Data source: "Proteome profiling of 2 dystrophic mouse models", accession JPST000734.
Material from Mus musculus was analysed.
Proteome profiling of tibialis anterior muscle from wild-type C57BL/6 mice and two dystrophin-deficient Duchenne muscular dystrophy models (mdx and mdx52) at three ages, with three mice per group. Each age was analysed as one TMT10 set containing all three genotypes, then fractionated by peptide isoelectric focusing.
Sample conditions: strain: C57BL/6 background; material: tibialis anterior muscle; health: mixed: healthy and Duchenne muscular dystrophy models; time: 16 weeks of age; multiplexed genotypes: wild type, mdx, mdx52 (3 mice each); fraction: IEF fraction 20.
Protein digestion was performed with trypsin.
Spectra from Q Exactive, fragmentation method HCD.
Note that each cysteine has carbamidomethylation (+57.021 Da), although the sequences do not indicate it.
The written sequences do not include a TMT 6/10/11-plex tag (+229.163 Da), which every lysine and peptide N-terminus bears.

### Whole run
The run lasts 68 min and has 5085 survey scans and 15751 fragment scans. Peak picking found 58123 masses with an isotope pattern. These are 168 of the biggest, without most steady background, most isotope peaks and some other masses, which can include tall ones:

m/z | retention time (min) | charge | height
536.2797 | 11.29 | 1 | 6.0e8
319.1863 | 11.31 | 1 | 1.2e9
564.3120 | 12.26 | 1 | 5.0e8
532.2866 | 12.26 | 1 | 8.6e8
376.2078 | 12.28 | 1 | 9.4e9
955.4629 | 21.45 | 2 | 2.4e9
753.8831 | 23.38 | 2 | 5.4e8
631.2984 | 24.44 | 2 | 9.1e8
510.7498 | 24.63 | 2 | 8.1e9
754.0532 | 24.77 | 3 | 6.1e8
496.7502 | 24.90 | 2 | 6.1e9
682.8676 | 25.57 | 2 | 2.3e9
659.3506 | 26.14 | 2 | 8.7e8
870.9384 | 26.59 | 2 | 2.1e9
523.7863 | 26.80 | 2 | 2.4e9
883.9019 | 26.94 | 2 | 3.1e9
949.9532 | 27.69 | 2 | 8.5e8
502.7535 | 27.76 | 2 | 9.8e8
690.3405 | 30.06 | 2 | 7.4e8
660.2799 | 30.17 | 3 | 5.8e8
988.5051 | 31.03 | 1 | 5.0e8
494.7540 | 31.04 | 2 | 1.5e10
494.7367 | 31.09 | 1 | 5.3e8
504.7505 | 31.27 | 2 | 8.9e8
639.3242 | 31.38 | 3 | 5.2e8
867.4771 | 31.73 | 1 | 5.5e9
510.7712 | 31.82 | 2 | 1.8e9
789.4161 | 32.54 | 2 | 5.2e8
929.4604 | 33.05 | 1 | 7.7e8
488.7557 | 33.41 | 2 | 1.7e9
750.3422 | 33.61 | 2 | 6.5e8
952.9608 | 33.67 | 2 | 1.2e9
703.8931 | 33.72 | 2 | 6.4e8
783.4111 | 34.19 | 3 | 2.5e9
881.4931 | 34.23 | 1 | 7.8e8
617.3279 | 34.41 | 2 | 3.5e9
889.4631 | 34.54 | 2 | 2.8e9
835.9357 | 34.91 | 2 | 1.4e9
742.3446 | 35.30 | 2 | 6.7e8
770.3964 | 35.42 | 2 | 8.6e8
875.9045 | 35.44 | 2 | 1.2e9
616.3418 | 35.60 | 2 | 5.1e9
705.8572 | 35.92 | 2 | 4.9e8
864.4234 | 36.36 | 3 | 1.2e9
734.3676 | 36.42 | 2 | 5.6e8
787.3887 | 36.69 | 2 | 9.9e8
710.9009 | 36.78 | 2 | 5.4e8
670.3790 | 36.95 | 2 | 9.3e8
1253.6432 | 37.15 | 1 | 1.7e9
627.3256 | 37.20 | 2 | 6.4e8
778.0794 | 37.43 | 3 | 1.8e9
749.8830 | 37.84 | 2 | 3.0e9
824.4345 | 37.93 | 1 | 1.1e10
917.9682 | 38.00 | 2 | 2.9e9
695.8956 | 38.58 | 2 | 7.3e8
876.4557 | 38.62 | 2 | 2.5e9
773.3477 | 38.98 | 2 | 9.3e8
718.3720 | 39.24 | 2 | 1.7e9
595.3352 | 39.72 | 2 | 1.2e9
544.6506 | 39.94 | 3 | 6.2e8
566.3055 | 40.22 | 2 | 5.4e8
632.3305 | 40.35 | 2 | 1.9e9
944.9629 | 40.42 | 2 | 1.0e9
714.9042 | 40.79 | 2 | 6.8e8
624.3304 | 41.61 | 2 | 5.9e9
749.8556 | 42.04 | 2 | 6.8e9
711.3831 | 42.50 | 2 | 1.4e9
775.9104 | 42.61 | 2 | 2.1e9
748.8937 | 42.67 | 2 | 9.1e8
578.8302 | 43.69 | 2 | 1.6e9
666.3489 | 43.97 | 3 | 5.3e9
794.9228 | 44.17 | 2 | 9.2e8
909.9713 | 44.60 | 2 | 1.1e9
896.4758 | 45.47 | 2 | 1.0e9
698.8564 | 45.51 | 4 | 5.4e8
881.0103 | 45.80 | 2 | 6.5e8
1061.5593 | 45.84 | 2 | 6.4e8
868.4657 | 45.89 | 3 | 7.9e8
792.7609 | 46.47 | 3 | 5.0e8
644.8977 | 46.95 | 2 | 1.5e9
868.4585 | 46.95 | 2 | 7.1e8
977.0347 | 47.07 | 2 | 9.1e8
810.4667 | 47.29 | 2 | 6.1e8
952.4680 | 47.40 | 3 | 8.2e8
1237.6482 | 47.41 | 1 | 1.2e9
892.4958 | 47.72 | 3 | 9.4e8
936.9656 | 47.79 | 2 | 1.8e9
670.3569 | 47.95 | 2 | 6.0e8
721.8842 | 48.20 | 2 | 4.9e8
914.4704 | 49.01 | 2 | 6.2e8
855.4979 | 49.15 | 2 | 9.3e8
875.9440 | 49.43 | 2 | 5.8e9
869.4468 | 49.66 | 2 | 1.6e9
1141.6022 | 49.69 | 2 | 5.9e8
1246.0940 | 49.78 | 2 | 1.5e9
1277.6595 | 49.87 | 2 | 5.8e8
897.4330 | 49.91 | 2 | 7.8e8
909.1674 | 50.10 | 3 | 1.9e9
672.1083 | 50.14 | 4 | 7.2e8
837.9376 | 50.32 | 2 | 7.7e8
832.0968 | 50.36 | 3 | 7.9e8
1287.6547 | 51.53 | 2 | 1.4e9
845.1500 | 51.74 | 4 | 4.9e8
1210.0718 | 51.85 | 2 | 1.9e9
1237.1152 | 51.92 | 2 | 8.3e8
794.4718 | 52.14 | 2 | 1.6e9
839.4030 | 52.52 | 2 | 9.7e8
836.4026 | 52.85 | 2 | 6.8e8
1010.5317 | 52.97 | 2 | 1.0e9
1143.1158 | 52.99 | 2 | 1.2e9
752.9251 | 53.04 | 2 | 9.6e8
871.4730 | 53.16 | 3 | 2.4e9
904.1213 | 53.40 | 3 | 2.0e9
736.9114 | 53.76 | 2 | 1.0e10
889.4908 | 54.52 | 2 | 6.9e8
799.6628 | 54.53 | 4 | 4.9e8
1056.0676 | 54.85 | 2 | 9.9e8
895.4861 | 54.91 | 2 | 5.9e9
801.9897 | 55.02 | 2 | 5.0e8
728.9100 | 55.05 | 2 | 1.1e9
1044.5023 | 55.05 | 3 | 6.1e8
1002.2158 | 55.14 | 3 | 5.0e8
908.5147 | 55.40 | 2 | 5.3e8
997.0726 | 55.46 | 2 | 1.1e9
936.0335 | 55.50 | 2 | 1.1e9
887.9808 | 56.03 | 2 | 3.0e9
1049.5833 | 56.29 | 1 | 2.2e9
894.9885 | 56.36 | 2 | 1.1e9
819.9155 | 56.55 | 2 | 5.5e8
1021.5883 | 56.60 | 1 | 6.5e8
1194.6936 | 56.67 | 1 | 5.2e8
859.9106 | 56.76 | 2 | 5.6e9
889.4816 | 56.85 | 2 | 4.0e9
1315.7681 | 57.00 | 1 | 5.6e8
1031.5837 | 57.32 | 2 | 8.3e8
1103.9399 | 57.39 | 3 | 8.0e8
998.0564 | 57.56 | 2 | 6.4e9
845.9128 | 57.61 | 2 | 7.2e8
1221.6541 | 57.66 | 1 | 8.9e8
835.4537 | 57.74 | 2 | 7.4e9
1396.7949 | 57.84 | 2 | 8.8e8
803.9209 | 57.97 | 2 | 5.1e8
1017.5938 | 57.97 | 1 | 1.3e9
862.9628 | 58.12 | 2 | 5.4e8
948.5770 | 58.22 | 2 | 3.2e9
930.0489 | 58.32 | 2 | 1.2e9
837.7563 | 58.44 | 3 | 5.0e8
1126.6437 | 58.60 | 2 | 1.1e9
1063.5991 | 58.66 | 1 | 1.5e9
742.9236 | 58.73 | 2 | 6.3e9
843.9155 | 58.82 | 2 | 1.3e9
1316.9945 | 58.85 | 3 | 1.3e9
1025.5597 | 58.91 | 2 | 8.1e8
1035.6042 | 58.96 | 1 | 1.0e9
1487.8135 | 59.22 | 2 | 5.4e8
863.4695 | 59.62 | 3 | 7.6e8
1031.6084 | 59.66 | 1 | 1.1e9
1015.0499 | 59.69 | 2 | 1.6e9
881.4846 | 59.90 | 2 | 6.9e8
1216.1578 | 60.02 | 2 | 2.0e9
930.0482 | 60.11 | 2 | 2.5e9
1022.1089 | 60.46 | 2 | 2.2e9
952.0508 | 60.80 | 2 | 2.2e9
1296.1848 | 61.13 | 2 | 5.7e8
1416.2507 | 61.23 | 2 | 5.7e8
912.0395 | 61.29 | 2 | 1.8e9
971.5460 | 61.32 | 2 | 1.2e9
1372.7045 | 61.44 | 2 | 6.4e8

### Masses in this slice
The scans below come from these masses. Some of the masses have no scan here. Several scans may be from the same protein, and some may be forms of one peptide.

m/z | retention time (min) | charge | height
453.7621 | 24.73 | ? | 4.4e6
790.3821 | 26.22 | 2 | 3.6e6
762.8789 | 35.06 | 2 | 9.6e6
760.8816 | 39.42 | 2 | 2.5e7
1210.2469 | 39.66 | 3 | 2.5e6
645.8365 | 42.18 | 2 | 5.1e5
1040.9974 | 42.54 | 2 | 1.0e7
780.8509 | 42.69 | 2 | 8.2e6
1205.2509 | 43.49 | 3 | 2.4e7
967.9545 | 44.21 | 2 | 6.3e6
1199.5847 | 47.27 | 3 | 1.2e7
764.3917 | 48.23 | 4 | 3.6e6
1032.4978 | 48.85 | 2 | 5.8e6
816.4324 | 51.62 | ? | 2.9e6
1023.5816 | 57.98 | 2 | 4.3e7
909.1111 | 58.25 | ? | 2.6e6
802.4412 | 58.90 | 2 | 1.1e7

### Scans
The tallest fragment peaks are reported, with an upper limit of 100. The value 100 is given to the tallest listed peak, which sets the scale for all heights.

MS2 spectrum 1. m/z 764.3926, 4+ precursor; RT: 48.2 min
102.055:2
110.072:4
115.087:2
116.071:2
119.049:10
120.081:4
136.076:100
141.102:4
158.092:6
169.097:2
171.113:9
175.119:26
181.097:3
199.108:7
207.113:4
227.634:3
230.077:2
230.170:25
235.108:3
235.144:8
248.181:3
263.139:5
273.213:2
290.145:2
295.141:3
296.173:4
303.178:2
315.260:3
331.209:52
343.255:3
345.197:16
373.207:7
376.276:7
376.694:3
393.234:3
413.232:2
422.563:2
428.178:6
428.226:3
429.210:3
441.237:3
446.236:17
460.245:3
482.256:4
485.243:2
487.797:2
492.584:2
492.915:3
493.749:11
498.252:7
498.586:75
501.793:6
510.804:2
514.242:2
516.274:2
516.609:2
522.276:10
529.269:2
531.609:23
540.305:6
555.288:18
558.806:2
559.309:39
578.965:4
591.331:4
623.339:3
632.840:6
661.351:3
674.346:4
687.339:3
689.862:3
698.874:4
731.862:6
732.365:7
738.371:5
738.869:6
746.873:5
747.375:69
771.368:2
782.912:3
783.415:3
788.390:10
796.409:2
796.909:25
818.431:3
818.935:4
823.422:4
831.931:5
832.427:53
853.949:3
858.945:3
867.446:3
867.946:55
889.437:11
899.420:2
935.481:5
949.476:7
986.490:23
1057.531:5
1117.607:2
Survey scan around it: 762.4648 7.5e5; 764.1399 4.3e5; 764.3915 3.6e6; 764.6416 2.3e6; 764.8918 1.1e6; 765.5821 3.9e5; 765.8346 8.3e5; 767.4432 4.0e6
Sequence: DHYKDFGGDVAAYVAPTNDLN(+0.98)GVR selected as M+1
Certainty: very likely, 90%
From: Clustered mitochondria protein homolog (Cluh, Q5SW19)
Interpreted peaks:
  175.12 y1
  331.21 y3
  446.24 y4
  674.35 y6
  788.39 y7
  889.44 y8
  986.49 y9
  493.75 y9²⁺
  1057.53 y10
  529.27 y10²⁺
  345.20 b1
  482.26 b2
  501.79 b4²⁺
  1117.61 b5
  559.31 b5²⁺
  373.21 b5³⁺
  632.84 b6²⁺
  661.35 b7²⁺
  441.24 b7³⁺
  689.86 b8²⁺
  460.25 b8³⁺
  747.38 b9²⁺
  498.59 b9³⁺
  796.91 b10²⁺
  531.61 b10³⁺
  832.43 b11²⁺
  555.29 b11³⁺
  867.95 b12²⁺
  578.97 b12³⁺
  949.48 b13²⁺
  158.09 y1-NH3
  428.23 y4-H2O
  429.21 y4-NH3
  771.37 y7-NH3
  687.34 y13-NH3²⁺
  738.37 b9-H2O²⁺
  738.87 b9-NH3²⁺
  823.42 b11-H2O²⁺
  858.95 b12-H2O²⁺
  141.10 int AP-CO
  169.10 int AP
  171.11 int VA
  181.10 int PT-H2O
  199.11 int PT
  207.11 int AY-CO
  230.08 int ND
  235.11 int AY
  235.14 int YV-CO
  263.14 int YV
  428.18 int PTND
  110.07 immonium H
  120.08 immonium F
  136.08 immonium Y
  230.17 whole tag

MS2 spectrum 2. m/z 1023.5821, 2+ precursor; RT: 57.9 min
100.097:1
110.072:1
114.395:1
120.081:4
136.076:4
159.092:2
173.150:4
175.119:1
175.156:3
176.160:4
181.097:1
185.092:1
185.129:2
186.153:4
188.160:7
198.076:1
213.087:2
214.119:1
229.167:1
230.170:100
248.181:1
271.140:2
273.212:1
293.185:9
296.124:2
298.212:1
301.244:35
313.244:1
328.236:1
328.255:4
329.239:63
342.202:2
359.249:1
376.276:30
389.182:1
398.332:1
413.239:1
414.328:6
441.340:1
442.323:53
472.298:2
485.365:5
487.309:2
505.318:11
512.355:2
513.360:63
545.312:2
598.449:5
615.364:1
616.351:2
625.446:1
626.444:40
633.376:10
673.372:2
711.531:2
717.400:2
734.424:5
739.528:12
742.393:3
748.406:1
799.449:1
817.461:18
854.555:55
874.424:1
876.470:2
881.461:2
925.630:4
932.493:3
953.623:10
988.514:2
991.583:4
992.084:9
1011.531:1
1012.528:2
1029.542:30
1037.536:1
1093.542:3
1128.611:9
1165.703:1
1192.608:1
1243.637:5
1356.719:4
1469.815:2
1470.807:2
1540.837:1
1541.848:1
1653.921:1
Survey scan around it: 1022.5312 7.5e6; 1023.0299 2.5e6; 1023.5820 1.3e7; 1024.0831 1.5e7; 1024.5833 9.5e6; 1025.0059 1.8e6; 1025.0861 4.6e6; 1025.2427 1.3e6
Sequence: VLALLDVPDM(+15.99)TQEK
Certainty: near certain, 99%
From: Golgi-resident adenosine 3',5'-bisphosphate 3'-phosphatase (Bpnt2, Q80V26)
Interpreted peaks:
  376.28 y1
  505.32 y2
  633.38 y3
  734.42 y4
  881.46 y5
  1093.54 y7
  1192.61 y8
  329.24 b1
  442.32 b2
  513.36 b3
  626.44 b4
  739.53 b5
  854.56 b6
  953.62 b7
  1165.70 b9
  1541.85 b12
  359.25 y1-NH3
  487.31 y2-H2O
  615.36 y3-H2O
  616.35 y3-NH3
  717.40 y4-NH3
  817.46 y5-CH4SO
  932.49 y6-CH4SO
  1029.54 y7-CH4SO
  1128.61 y8-CH4SO
  1243.64 y9-CH4SO
  1356.72 y10-CH4SO
  1540.84 y12-CH4SO
  1653.92 y13-CH4SO
  301.24 a1
  414.33 a2
  485.37 a3
  598.45 a4
  711.53 a5
  925.63 a7
  991.58 parent-CH4SO²⁺
  185.09 int PD-CO
  185.13 int LA
  213.09 int PD
  298.21 int LAL
  342.20 int LLD
  413.24 int ALLD
  230.17 whole tag
  992.08 parent-CH4SO²⁺ 13C

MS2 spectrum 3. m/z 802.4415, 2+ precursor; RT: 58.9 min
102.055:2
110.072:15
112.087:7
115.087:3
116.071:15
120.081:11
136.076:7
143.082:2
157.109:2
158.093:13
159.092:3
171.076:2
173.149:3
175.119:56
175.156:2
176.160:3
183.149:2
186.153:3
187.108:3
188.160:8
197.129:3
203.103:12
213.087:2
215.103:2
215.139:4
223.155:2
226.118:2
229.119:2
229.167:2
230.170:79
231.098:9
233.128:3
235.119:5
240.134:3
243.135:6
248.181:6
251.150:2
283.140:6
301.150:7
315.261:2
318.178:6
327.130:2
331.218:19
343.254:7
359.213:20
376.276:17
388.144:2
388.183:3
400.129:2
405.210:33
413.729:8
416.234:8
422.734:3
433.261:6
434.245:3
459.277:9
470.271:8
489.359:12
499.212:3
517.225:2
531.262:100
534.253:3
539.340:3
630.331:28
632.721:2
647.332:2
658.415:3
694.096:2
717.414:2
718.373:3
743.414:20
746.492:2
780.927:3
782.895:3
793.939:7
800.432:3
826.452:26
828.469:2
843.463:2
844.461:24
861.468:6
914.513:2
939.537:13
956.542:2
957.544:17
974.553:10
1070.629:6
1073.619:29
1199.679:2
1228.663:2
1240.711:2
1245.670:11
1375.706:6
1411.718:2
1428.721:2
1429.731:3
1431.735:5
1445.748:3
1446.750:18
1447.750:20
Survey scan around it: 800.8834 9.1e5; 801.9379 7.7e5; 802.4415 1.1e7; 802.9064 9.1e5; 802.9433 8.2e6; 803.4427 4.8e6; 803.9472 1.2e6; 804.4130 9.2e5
Sequence: EGDVLTLLESE(+14.02)R
Certainty: very likely, 90%
From: Small ribosomal subunit protein eS28 (Rps28, P62858)
Interpreted peaks:
  175.12 y1
  318.18 y2
  405.21 y3
  534.25 y4
  647.33 y5
  861.47 y7
  974.55 y8
  1073.62 y9
  1245.67 y11
  359.21 b1
  416.23 b2
  531.26 b3
  630.33 b4
  743.41 b5
  844.46 b6
  957.54 b7
  1070.63 b8
  1199.68 b9
  157.11 y1-H2O
  158.09 y1-NH3
  301.15 y2-NH3
  388.18 y3-NH3
  517.23 y4-NH3
  843.46 y7-H2O
  956.54 y8-H2O
  826.45 b6-H2O
  939.54 b7-H2O
  331.22 a1
  187.11 int DV-CO
  197.13 int LT-H2O
  203.10 int SE(+14.02)-CO
  213.09 int SE(+14.02)-H2O
  215.10 int DV
  215.14 int LT
  231.10 int SE(+14.02)
  243.14 int LE
  102.06 immonium E
  112.09 immonium R-NH3
  230.17 whole tag

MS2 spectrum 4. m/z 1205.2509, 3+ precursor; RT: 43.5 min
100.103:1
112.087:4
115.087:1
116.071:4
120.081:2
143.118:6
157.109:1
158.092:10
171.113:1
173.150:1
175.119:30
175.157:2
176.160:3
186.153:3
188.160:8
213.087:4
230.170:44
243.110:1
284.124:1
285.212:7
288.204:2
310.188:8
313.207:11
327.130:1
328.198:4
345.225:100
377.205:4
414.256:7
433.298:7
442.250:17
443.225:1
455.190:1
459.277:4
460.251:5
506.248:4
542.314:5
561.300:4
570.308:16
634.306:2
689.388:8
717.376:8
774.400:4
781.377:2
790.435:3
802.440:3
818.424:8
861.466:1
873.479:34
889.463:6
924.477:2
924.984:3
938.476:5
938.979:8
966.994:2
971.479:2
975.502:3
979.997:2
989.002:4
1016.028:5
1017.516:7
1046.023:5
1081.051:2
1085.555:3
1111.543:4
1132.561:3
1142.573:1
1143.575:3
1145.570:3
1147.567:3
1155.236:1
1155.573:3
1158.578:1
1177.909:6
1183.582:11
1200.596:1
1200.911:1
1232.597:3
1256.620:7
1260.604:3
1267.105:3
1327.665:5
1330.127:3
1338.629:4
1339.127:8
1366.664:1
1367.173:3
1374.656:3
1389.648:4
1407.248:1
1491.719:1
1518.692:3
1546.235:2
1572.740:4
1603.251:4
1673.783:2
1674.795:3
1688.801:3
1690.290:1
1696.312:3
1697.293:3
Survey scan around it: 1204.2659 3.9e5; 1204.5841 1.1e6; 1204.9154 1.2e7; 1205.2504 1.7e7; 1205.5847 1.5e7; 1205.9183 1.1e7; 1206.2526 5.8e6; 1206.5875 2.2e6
Sequence: M(+15.99)EQFTAQNEEEKTGGMAGGGPDALQTDGLR selected as M+1
Certainty: very likely, 90%
Other possibilities: M(+15.99)EQFTAQN(+0.98)EEEKTGGMAGGGPDALQTDGLR (long shot, 10%)
Deamidation and a 13C precursor both add about 1 Da.
From: Synaptopodin-2 (Synpo2, Q91YE8)
Interpreted peaks under the best match:
  175.12 y1
  288.20 y2
  345.23 y3
  460.25 y4
  561.30 y5
  802.44 y7
  873.48 y8
  1085.56 y10
  1142.57 y11
  1256.62 y13
  1327.67 y14
  1572.74 y17
  1673.78 y18
  1016.03 y19²⁺
  377.21 b1
  506.25 b2
  634.31 b3
  781.38 b4
  157.11 y1-H2O
  158.09 y1-NH3
  328.20 y3-NH3
  443.23 y4-NH3
  971.48 y9-NH3
  1200.60 y22-H2O²⁺
  442.25 b2-CH4SO
  570.31 b3-CH4SO
  717.38 b4-CH4SO
  818.42 b5-CH4SO
  889.46 b6-CH4SO
  1017.52 b7-CH4SO
  1260.60 b9-CH4SO
  1389.65 b10-CH4SO
  1518.69 b11-CH4SO
  1183.58 parent-CH4SO³⁺
  143.12 int GL-CO
  171.11 int GL
  213.09 int PD
  243.11 int QN
  284.12 int PDA
  327.13 int GGPD
  112.09 immonium R-NH3
  120.08 immonium F
  230.17 whole tag
  1143.58 y11 13C
  1674.80 y18 13C

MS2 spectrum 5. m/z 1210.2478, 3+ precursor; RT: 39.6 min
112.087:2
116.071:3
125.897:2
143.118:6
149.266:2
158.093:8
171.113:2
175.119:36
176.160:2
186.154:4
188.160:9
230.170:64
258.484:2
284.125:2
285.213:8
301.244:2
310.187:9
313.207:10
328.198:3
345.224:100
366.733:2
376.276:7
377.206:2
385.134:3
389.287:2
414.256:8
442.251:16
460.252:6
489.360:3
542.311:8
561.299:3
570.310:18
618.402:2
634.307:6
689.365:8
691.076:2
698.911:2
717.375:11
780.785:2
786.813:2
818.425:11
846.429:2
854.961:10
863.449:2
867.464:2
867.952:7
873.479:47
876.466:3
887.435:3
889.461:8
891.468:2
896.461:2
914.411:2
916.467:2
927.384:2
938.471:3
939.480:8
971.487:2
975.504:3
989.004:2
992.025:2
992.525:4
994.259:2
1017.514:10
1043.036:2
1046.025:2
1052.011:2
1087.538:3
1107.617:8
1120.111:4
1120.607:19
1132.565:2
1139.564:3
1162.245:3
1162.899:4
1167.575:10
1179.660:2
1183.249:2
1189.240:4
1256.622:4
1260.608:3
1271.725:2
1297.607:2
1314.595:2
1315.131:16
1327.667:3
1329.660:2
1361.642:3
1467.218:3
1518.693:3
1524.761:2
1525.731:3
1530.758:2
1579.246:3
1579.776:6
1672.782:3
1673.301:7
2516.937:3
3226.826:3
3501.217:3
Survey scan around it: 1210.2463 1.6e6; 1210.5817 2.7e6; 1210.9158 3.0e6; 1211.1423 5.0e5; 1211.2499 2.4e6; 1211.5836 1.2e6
Sequence: M(+15.99)EQFTAQNEEEKTGGM(+15.99)AGGGPDALQTDGLR
Certainty: very likely, 90%
From: Synaptopodin-2 (Synpo2, Q91YE8)
Interpreted peaks:
  175.12 y1
  345.22 y3
  460.25 y4
  561.30 y5
  689.37 y6
  873.48 y8
  1256.62 y13
  1327.67 y14
  377.21 b1
  634.31 b3
  158.09 y1-NH3
  328.20 y3-NH3
  971.49 y9-NH3
  442.25 b2-CH4SO
  570.31 b3-CH4SO
  717.38 b4-CH4SO
  818.43 b5-CH4SO
  889.46 b6-CH4SO
  1017.51 b7-CH4SO
  1260.61 b9-CH4SO
  1518.69 b11-CH4SO
  284.13 int PDA
  112.09 immonium R-NH3
  230.17 whole tag

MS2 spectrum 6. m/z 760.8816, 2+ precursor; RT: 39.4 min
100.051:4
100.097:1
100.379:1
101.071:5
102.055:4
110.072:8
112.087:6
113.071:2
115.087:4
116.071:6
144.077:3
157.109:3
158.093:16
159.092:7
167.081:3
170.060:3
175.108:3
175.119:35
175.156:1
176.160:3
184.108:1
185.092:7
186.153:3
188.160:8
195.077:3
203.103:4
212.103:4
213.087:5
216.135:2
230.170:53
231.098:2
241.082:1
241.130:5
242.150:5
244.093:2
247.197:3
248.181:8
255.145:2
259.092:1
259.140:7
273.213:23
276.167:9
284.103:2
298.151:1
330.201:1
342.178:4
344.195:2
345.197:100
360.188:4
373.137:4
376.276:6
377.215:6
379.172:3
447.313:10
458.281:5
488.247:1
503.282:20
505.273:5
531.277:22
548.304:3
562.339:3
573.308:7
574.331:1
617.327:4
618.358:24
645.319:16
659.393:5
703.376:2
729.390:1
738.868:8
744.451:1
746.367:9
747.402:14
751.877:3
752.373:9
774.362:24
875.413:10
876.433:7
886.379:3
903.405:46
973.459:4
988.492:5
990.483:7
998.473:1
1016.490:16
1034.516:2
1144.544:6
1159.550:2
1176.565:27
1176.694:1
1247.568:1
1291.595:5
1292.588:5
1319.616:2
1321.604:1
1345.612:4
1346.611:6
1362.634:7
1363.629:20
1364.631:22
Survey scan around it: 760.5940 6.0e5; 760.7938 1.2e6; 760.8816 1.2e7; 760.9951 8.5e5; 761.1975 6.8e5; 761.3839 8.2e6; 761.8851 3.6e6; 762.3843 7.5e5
Sequence: DWNEELQTTR
Certainty: near certain, 99%
From: Clustered mitochondria protein homolog (Cluh, Q5SW19)
Interpreted peaks:
  175.12 y1
  276.17 y2
  377.22 y3
  505.27 y4
  618.36 y5
  747.40 y6
  990.48 y8
  1176.57 y9
  345.20 b1
  531.28 b2
  645.32 b3
  774.36 b4
  903.41 b5
  1016.49 b6
  1144.54 b7
  157.11 y1-H2O
  158.09 y1-NH3
  259.14 y2-NH3
  360.19 y3-NH3
  488.25 y4-NH3
  729.39 y6-H2O
  973.46 y8-NH3
  886.38 b5-NH3
  998.47 b6-H2O
  503.28 a2
  617.33 a3
  746.37 a4
  875.41 a5
  988.49 a6
  751.88 parent-H2O²⁺
  752.37 parent-NH3²⁺
  175.11 int TT-CO
  185.09 int TT-H2O
  203.10 int TT
  231.10 int EE-CO
  241.08 int EE-H2O
  242.15 int LQ
  244.09 int NE
  259.09 int EE
  373.14 int NEE
  101.07 immonium Q
  102.06 immonium E
  112.09 immonium R-NH3
  159.09 immonium W
  230.17 whole tag

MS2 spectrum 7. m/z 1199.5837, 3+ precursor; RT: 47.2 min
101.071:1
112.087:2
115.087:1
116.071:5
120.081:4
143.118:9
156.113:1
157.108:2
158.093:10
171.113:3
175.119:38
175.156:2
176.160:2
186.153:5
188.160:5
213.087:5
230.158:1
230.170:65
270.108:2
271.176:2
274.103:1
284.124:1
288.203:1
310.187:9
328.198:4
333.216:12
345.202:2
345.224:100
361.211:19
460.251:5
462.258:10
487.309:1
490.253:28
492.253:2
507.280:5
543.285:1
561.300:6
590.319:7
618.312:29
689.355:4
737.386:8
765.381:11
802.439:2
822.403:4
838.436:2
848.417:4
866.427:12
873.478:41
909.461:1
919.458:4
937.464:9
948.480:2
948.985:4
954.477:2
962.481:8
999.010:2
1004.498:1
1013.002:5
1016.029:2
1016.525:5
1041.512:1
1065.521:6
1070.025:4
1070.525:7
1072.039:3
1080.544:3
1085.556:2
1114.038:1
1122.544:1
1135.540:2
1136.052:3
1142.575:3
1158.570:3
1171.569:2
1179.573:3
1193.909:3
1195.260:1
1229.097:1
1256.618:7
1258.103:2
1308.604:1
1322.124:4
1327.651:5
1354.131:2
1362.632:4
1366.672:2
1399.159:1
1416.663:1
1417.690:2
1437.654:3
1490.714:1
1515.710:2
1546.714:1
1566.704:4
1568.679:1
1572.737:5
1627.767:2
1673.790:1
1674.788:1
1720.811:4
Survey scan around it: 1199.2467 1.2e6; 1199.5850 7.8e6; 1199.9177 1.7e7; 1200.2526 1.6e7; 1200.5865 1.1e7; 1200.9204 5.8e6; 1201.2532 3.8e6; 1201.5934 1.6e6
Compared with scan 5, this peptide measures about 31.99 Da lighter. Recurring here: scan 5's y1, y3, y4, y5, y6, y8, y13 and y14.
Sequence: MEQFTAQNEEEKTGGMAGGGPDALQTDGLR
Certainty: near certain, 99%
From: Synaptopodin-2 (Synpo2, Q91YE8)
Interpreted peaks:
  175.12 y1
  288.20 y2
  345.22 y3
  460.25 y4
  561.30 y5
  689.36 y6
  802.44 y7
  873.48 y8
  1085.56 y10
  543.29 y10²⁺
  1142.58 y11
  1256.62 y13
  1327.65 y14
  1515.71 y16
  1572.74 y17
  1673.79 y18
  1016.03 y19²⁺
  1080.54 y20²⁺
  1416.66 y26²⁺
  361.21 b1
  490.25 b2
  618.31 b3
  765.38 b4
  866.43 b5
  937.46 b6
  1065.52 b7
  1179.57 b8
  1308.60 b9
  1437.65 b10
  1566.70 b11
  962.48 b12²⁺
  1013.00 b13²⁺
  1041.51 b14²⁺
  1070.03 b15²⁺
  1135.54 b16²⁺
  1362.63 b22²⁺
  157.11 y1-H2O
  158.09 y1-NH3
  271.18 y2-NH3
  328.20 y3-NH3
  1072.04 y20-NH3²⁺
  1136.05 y21-H2O²⁺
  1258.10 y23-NH3²⁺
  1322.12 y24-NH3²⁺
  848.42 b5-H2O
  919.46 b6-H2O
  1004.50 b13-NH3²⁺
  1354.13 b22-NH3²⁺
  333.22 a1
  462.26 a2
  590.32 a3
  737.39 a4
  838.44 a5
  1193.91 parent-NH3³⁺
  143.12 int GL-CO
  171.11 int GL
  213.09 int PD
  270.11 int GPD
  274.10 int TDG
  284.12 int PDA
  487.31 int EK
  101.07 immonium Q
  112.09 immonium R-NH3
  120.08 immonium F
  230.17 whole tag
  1070.53 b15²⁺ 13C
  1674.79 y18 13C

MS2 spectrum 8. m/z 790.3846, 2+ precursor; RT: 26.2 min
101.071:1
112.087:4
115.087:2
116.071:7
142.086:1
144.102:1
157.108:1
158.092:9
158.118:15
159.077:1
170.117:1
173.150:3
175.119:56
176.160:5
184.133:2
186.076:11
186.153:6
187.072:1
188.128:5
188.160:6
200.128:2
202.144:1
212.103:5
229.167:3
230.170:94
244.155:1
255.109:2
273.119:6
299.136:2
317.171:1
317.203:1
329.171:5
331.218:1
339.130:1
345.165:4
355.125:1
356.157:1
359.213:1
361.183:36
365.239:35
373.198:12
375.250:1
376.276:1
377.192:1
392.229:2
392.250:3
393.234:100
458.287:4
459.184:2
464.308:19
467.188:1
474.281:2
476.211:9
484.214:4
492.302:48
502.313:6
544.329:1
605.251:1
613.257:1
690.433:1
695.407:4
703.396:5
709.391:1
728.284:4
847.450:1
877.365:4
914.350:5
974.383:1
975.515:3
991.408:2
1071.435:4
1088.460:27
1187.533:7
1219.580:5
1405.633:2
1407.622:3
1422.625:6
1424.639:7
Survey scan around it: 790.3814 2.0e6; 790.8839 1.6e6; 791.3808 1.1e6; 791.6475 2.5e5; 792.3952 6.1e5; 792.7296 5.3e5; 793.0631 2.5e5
Sequence: YVPNSGQEDADR
Certainty: near certain, 99%
From: Thrombospondin-4 (Thbs4, Q9Z1T2)
Interpreted peaks:
  175.12 y1
  361.18 y3
  476.21 y4
  605.25 y5
  877.37 y8
  991.41 y9
  1088.46 y10
  1187.53 y11
  393.23 b1
  492.30 b2
  703.40 b4
  847.45 b6
  975.52 b7
  1219.58 b9
  1405.63 b11
  157.11 y1-H2O
  158.09 y1-NH3
  273.12 y2-NH3
  459.18 y4-NH3
  974.38 y9-NH3
  1071.44 y10-NH3
  365.24 a1
  464.31 a2
  159.08 int DA-CO
  187.07 int DA
  212.10 int PN
  299.14 int PNS
  356.16 int PNSG
  484.21 int PNSGQ
  613.26 int PNSGQE
  101.07 immonium Q
  112.09 immonium R-NH3
  230.17 whole tag

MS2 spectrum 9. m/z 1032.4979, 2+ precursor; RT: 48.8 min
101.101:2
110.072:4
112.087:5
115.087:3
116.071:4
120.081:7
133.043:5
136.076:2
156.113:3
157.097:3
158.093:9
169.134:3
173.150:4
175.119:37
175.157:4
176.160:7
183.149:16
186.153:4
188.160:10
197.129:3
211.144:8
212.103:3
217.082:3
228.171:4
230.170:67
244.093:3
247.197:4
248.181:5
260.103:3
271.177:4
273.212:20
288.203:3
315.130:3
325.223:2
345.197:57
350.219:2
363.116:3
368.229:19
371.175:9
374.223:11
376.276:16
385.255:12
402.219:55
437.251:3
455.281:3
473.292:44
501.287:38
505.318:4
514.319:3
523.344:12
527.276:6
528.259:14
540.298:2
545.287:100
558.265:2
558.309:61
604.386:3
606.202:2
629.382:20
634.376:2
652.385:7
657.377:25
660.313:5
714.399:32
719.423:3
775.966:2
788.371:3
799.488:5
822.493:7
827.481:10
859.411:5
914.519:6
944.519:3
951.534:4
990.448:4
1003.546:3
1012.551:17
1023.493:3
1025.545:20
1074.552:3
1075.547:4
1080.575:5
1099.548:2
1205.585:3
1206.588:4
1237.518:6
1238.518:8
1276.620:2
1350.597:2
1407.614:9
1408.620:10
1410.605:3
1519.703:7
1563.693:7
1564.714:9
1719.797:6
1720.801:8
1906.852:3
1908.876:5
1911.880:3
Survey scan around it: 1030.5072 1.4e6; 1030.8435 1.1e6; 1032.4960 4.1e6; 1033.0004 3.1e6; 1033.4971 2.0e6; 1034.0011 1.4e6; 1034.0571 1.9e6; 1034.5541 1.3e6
Sequence: DGVGVGISCMAQDCPLR
Certainty: near certain, 99%
From: E3 ubiquitin-protein ligase ARIH2 (Arih2, Q9Z1K6)
Interpreted peaks:
  175.12 y1
  288.20 y2
  385.26 y3
  545.29 y4
  660.31 y5
  788.37 y6
  859.41 y7
  990.45 y8
  1237.52 y10
  1350.60 y11
  1407.61 y12
  1719.80 y16
  345.20 b1
  402.22 b2
  501.29 b3
  558.31 b4
  657.38 b5
  714.40 b6
  827.48 b7
  914.52 b8
  1074.55 b9
  1205.59 b10
  1276.62 b11
  1519.70 b13
  158.09 y1-NH3
  271.18 y2-NH3
  368.23 y3-NH3
  527.28 y4-H2O
  528.26 y4-NH3
  540.30 b4-H2O
  374.22 a2
  473.29 a3
  629.38 a5
  799.49 a7
  1023.49 parent-H2O²⁺
  157.10 int GV
  183.15 int PL-CO
  211.14 int PL
  244.09 int QD
  315.13 int AQD
  363.12 int CMA
  371.18 int CPL
  112.09 immonium R-NH3
  133.04 immonium C(cam)
  230.17 whole tag
  1206.59 b10 13C
  1238.52 y10 13C
  1408.62 y12 13C
  1720.80 y16 13C

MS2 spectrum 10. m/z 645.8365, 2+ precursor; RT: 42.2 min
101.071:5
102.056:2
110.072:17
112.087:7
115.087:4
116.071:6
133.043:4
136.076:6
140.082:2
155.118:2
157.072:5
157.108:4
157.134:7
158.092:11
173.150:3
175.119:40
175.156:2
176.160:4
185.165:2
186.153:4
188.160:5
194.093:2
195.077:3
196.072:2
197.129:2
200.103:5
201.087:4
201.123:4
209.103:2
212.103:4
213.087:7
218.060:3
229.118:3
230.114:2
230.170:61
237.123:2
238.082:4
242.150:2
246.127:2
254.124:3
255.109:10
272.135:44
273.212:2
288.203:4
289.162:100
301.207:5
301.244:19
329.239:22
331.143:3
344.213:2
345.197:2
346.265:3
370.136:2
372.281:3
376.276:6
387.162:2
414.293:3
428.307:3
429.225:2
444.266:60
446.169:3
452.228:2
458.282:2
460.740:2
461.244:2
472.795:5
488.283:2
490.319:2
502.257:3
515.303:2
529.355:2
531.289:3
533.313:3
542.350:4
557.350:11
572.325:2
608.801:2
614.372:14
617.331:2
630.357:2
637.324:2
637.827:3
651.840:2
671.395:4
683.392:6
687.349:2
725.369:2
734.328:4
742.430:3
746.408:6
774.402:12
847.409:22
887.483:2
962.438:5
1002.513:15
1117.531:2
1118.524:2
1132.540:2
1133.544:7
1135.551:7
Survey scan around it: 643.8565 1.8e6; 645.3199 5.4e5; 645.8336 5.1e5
Sequence: VDIGCLDNR
Certainty: near certain, 99%
From: FH1/FH2 domain-containing protein 3 (Fhod3, Q76LL6)
Interpreted peaks:
  175.12 y1
  289.16 y2
  734.33 y6
  847.41 y7
  962.44 y8
  329.24 b1
  444.27 b2
  557.35 b3
  614.37 b4
  774.40 b5
  887.48 b6
  1002.51 b7
  157.11 y1-H2O
  158.09 y1-NH3
  272.14 y2-NH3
  387.16 y3-NH3
  301.24 a1
  529.36 a3
  746.41 a5
  637.32 parent-NH3²⁺
  201.12 int DI-CO
  218.06 int GC
  229.12 int DI
  331.14 int IGC
  446.17 int DIGC
  112.09 immonium R-NH3
  133.04 immonium C(cam)
  230.17 whole tag
  637.83 parent-NH3²⁺ 13C

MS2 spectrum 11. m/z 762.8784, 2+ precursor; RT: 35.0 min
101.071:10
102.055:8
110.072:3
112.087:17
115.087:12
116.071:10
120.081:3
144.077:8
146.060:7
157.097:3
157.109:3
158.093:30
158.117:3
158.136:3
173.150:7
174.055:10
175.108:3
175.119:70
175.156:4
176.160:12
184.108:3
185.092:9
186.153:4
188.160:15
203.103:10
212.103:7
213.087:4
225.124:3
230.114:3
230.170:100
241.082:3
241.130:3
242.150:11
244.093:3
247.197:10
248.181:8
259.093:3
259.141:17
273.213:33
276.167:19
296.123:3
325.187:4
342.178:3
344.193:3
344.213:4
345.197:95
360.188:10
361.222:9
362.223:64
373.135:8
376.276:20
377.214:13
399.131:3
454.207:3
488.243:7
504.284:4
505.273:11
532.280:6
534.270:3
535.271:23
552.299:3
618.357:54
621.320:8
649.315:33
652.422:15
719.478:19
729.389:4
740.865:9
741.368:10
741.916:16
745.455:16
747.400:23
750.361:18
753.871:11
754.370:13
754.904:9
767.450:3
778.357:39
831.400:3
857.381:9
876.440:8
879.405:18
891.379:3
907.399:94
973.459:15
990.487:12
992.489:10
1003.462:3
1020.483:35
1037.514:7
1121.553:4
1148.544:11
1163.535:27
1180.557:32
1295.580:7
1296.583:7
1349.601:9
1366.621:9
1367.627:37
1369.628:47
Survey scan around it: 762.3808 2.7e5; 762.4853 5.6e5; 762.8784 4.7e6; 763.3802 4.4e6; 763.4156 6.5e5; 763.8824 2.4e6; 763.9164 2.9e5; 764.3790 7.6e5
Relative to scan 6, the neutral mass is about 3.99 Da heavier. Shared peaks include that scan's b1, y1, y2, y3, y4, y5, y6 and y8. Shifted by that mass: scan 6's b2 to 535.27, b3 to 649.32, b4 to 778.36, b5 to 907.40, b6 to 1020.48.
Sequence: DW(+3.99)NEELQTTR
Certainty: very likely, 90%
From: Clustered mitochondria protein homolog (Cluh, Q5SW19)
Interpreted peaks:
  175.12 y1
  276.17 y2
  377.21 y3
  505.27 y4
  618.36 y5
  747.40 y6
  876.44 y7
  990.49 y8
  1180.56 y9
  345.20 b1
  535.27 b2
  649.32 b3
  778.36 b4
  907.40 b5
  1020.48 b6
  1148.54 b7
  157.11 y1-H2O
  158.09 y1-NH3
  259.14 y2-NH3
  360.19 y3-NH3
  488.24 y4-NH3
  729.39 y6-H2O
  973.46 y8-NH3
  1163.54 y9-NH3
  1003.46 b6-NH3
  621.32 a3
  750.36 a4
  879.41 a5
  992.49 a6
  753.87 parent-H2O²⁺
  754.37 parent-NH3²⁺
  175.11 int TT-CO
  185.09 int TT-H2O
  203.10 int TT
  212.10 int QT-H2O
  230.11 int QT
  241.08 int EE-H2O
  242.15 int LQ
  244.09 int NE
  259.09 int EE
  373.14 int NEE
  101.07 immonium Q
  102.06 immonium E
  112.09 immonium R-NH3
  230.17 whole tag

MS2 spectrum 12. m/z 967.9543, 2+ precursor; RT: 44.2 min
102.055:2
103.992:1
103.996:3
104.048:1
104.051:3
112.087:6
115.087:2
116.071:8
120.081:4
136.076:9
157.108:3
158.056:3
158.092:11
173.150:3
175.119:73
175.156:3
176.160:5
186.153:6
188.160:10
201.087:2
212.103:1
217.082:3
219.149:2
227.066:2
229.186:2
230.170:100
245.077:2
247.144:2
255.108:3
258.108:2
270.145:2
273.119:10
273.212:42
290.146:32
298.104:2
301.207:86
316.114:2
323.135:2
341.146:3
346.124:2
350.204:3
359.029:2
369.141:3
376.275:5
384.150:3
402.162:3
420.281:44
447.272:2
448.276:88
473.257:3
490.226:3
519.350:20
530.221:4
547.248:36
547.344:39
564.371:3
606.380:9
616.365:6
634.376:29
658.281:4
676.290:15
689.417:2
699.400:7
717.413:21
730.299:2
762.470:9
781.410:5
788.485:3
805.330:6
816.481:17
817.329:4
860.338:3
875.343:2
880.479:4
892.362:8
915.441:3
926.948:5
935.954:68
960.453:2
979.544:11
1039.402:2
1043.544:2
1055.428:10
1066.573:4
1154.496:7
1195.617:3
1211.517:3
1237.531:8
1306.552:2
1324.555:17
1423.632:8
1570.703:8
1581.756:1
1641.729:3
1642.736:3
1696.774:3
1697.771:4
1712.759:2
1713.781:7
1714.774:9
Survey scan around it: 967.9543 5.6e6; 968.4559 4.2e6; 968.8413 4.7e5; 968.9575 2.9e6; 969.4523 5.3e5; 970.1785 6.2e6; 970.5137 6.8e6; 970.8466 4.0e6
Sequence: AFVSM(+15.99)VYSEEGAEDR
Certainty: near certain, 99%
From: Structural maintenance of chromosomes protein 1A (Smc1a, Q9CU62)
Interpreted peaks:
  175.12 y1
  290.15 y2
  490.23 y4
  547.25 y5
  676.29 y6
  805.33 y7
  892.36 y8
  1055.43 y9
  1154.50 y10
  301.21 b1
  448.28 b2
  547.34 b3
  634.38 b4
  781.41 b5
  880.48 b6
  1043.54 b7
  157.11 y1-H2O
  158.09 y1-NH3
  273.12 y2-NH3
  402.16 y3-NH3
  530.22 y5-NH3
  658.28 y6-H2O
  875.34 y8-NH3
  1237.53 y11-CH4SO
  1423.63 y13-CH4SO
  1570.70 y14-CH4SO
  616.37 b4-H2O
  717.41 b5-CH4SO
  816.48 b6-CH4SO
  979.54 b7-CH4SO
  1066.57 b8-CH4SO
  1195.62 b9-CH4SO
  1581.76 b13-CH4SO
  273.21 a1
  420.28 a2
  519.35 a3
  606.38 a4
  935.95 parent-CH4SO²⁺
  201.09 int AE
  217.08 int SE
  219.15 int FV-CO
  227.07 int ED-H2O
  245.08 int ED
  247.14 int FV
  258.11 int EGA
  298.10 int EEG-H2O
  316.11 int EEG
  346.12 int SEE
  102.06 immonium E
  104.05 immonium M
  112.09 immonium R-NH3
  120.08 immonium F
  136.08 immonium Y
  230.17 whole tag

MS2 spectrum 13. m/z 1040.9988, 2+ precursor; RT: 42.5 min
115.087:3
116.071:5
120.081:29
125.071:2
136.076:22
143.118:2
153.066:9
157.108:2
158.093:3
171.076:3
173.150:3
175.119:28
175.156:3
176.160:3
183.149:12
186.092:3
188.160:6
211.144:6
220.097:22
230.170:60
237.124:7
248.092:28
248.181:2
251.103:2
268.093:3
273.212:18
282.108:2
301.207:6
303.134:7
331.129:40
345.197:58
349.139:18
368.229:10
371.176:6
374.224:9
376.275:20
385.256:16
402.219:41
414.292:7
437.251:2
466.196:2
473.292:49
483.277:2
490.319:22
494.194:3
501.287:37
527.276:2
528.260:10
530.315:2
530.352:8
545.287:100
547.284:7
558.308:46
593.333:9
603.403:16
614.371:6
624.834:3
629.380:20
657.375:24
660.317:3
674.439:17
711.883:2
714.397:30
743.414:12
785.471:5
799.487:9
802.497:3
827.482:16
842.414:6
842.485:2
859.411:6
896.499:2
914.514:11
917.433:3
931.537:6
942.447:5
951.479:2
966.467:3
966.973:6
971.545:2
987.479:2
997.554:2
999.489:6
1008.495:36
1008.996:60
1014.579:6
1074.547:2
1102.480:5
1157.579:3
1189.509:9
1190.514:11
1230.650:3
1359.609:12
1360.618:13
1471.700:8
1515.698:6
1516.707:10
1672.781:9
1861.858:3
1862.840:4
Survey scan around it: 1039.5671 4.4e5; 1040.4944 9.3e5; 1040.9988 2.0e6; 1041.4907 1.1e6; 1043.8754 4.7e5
Sequence: DGVGVGISCM(+15.99)AQDCPLR selected as M+1
Certainty: near certain, 99%
From: E3 ubiquitin-protein ligase ARIH2 (Arih2, Q9Z1K6)
Interpreted peaks:
  175.12 y1
  385.26 y3
  545.29 y4
  660.32 y5
  859.41 y7
  345.20 b1
  402.22 b2
  501.29 b3
  558.31 b4
  657.38 b5
  714.40 b6
  827.48 b7
  914.51 b8
  1074.55 b9
  157.11 y1-H2O
  158.09 y1-NH3
  368.23 y3-NH3
  527.28 y4-H2O
  528.26 y4-NH3
  942.45 y8-CH4SO
  1102.48 y9-CH4SO
  1189.51 y10-CH4SO
  1359.61 y12-CH4SO
  1515.70 y14-CH4SO
  483.28 b3-H2O
  896.50 b8-H2O
  1157.58 b10-CH4SO
  1471.70 b13-CH4SO
  374.22 a2
  473.29 a3
  530.32 a4
  629.38 a5
  799.49 a7
  1008.50 parent-CH4SO²⁺
  371.18 int CPL
  230.17 whole tag
  1009.00 parent-CH4SO²⁺ 13C
  1190.51 y10-CH4SO 13C
  1360.62 y12-CH4SO 13C
  1516.71 y14-CH4SO 13C

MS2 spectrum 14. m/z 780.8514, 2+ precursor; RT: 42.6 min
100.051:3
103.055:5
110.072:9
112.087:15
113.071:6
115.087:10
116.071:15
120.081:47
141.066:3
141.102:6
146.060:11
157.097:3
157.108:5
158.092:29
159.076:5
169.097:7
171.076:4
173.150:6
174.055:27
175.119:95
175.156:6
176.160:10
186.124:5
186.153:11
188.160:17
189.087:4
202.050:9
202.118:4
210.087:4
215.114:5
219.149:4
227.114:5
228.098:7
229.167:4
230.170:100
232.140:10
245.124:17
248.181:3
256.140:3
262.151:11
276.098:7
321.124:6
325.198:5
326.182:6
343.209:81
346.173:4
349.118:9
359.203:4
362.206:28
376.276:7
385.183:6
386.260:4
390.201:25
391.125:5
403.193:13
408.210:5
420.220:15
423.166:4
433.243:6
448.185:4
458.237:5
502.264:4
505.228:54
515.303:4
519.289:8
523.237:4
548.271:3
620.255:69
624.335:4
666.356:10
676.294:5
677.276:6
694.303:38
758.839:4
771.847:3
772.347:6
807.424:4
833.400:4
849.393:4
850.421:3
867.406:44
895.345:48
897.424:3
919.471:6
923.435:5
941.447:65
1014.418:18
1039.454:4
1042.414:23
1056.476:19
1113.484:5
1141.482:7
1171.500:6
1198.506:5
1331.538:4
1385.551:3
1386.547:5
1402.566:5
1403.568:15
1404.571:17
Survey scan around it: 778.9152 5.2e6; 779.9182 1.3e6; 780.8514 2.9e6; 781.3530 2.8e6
Sequence: CDDGW(+31.99)FVGTSR
Certainty: very likely, 90%
From: Sorbin and SH3 domain-containing protein 1 (Sorbs1, Q62417) (or a close relative)
Interpreted peaks:
  175.12 y1
  262.15 y2
  420.22 y4
  519.29 y5
  666.36 y6
  941.45 y8
  1056.48 y9
  1171.50 y10
  390.20 b1
  505.23 b2
  620.26 b3
  677.28 b4
  895.35 b5
  1042.41 b6
  1141.48 b7
  1198.51 b8
  157.11 y1-H2O
  158.09 y1-NH3
  245.12 y2-NH3
  346.17 y3-NH3
  403.19 y4-NH3
  502.26 y5-NH3
  867.41 y7-NH3
  923.44 y8-H2O
  1039.45 y9-NH3
  362.21 a1
  1014.42 a6
  1113.48 a7
  771.85 parent-H2O²⁺
  141.07 int GT-H2O
  157.10 int VG
  159.08 int GT
  171.08 int TS-H2O
  189.09 int TS
  276.10 int GW(+31.99)
  391.13 int DGW(+31.99)
  423.17 int GW(+31.99)F
  112.09 immonium R-NH3
  120.08 immonium F
  230.17 whole tag

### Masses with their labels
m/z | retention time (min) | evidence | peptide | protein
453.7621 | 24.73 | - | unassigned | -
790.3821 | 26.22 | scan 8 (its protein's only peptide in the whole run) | YVPNSGQEDADR | Thbs4 (rests on one peptide)
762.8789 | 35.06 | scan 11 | DW(+3.99)NEELQTTR | Cluh
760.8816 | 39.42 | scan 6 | DWNEELQTTR | Cluh
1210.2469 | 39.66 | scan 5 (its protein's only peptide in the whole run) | M(+15.99)EQFTAQNEEEKTGGM(+15.99)AGGGPDALQTDGLR | Synpo2 (rests on one peptide)
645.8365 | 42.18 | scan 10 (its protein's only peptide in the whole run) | VDIGCLDNR | Fhod3 (rests on one peptide)
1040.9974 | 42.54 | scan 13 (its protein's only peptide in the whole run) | DGVGVGISCM(+15.99)AQDCPLR selected as M+1 | Arih2 (rests on one peptide)
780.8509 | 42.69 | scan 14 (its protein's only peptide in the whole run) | CDDGW(+31.99)FVGTSR | Sorbs1 (or a close relative) (rests on one peptide)
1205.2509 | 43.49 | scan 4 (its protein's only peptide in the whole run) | M(+15.99)EQFTAQNEEEKTGGMAGGGPDALQTDGLR selected as M+1 | Synpo2 (rests on one peptide)
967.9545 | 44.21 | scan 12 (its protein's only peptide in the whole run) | AFVSM(+15.99)VYSEEGAEDR | Smc1a (rests on one peptide)
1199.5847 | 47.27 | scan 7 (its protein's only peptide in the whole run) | MEQFTAQNEEEKTGGMAGGGPDALQTDGLR | Synpo2 (rests on one peptide)
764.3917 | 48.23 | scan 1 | DHYKDFGGDVAAYVAPTNDLN(+0.98)GVR selected as M+1 | Cluh
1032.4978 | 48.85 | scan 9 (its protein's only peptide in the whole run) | DGVGVGISCMAQDCPLR | Arih2 (rests on one peptide)
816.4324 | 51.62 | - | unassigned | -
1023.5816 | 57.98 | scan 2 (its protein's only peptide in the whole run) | VLALLDVPDM(+15.99)TQEK | Bpnt2 (rests on one peptide)
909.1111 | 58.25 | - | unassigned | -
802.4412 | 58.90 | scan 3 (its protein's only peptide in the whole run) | EGDVLTLLESE(+14.02)R | Rps28 (rests on one peptide)

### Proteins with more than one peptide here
- Scans 1, 6 and 11: 2 peptides of Clustered mitochondria protein homolog (Cluh, Q5SW19). These scans cover residues 356-365 and 434-457 of its 1315 residues.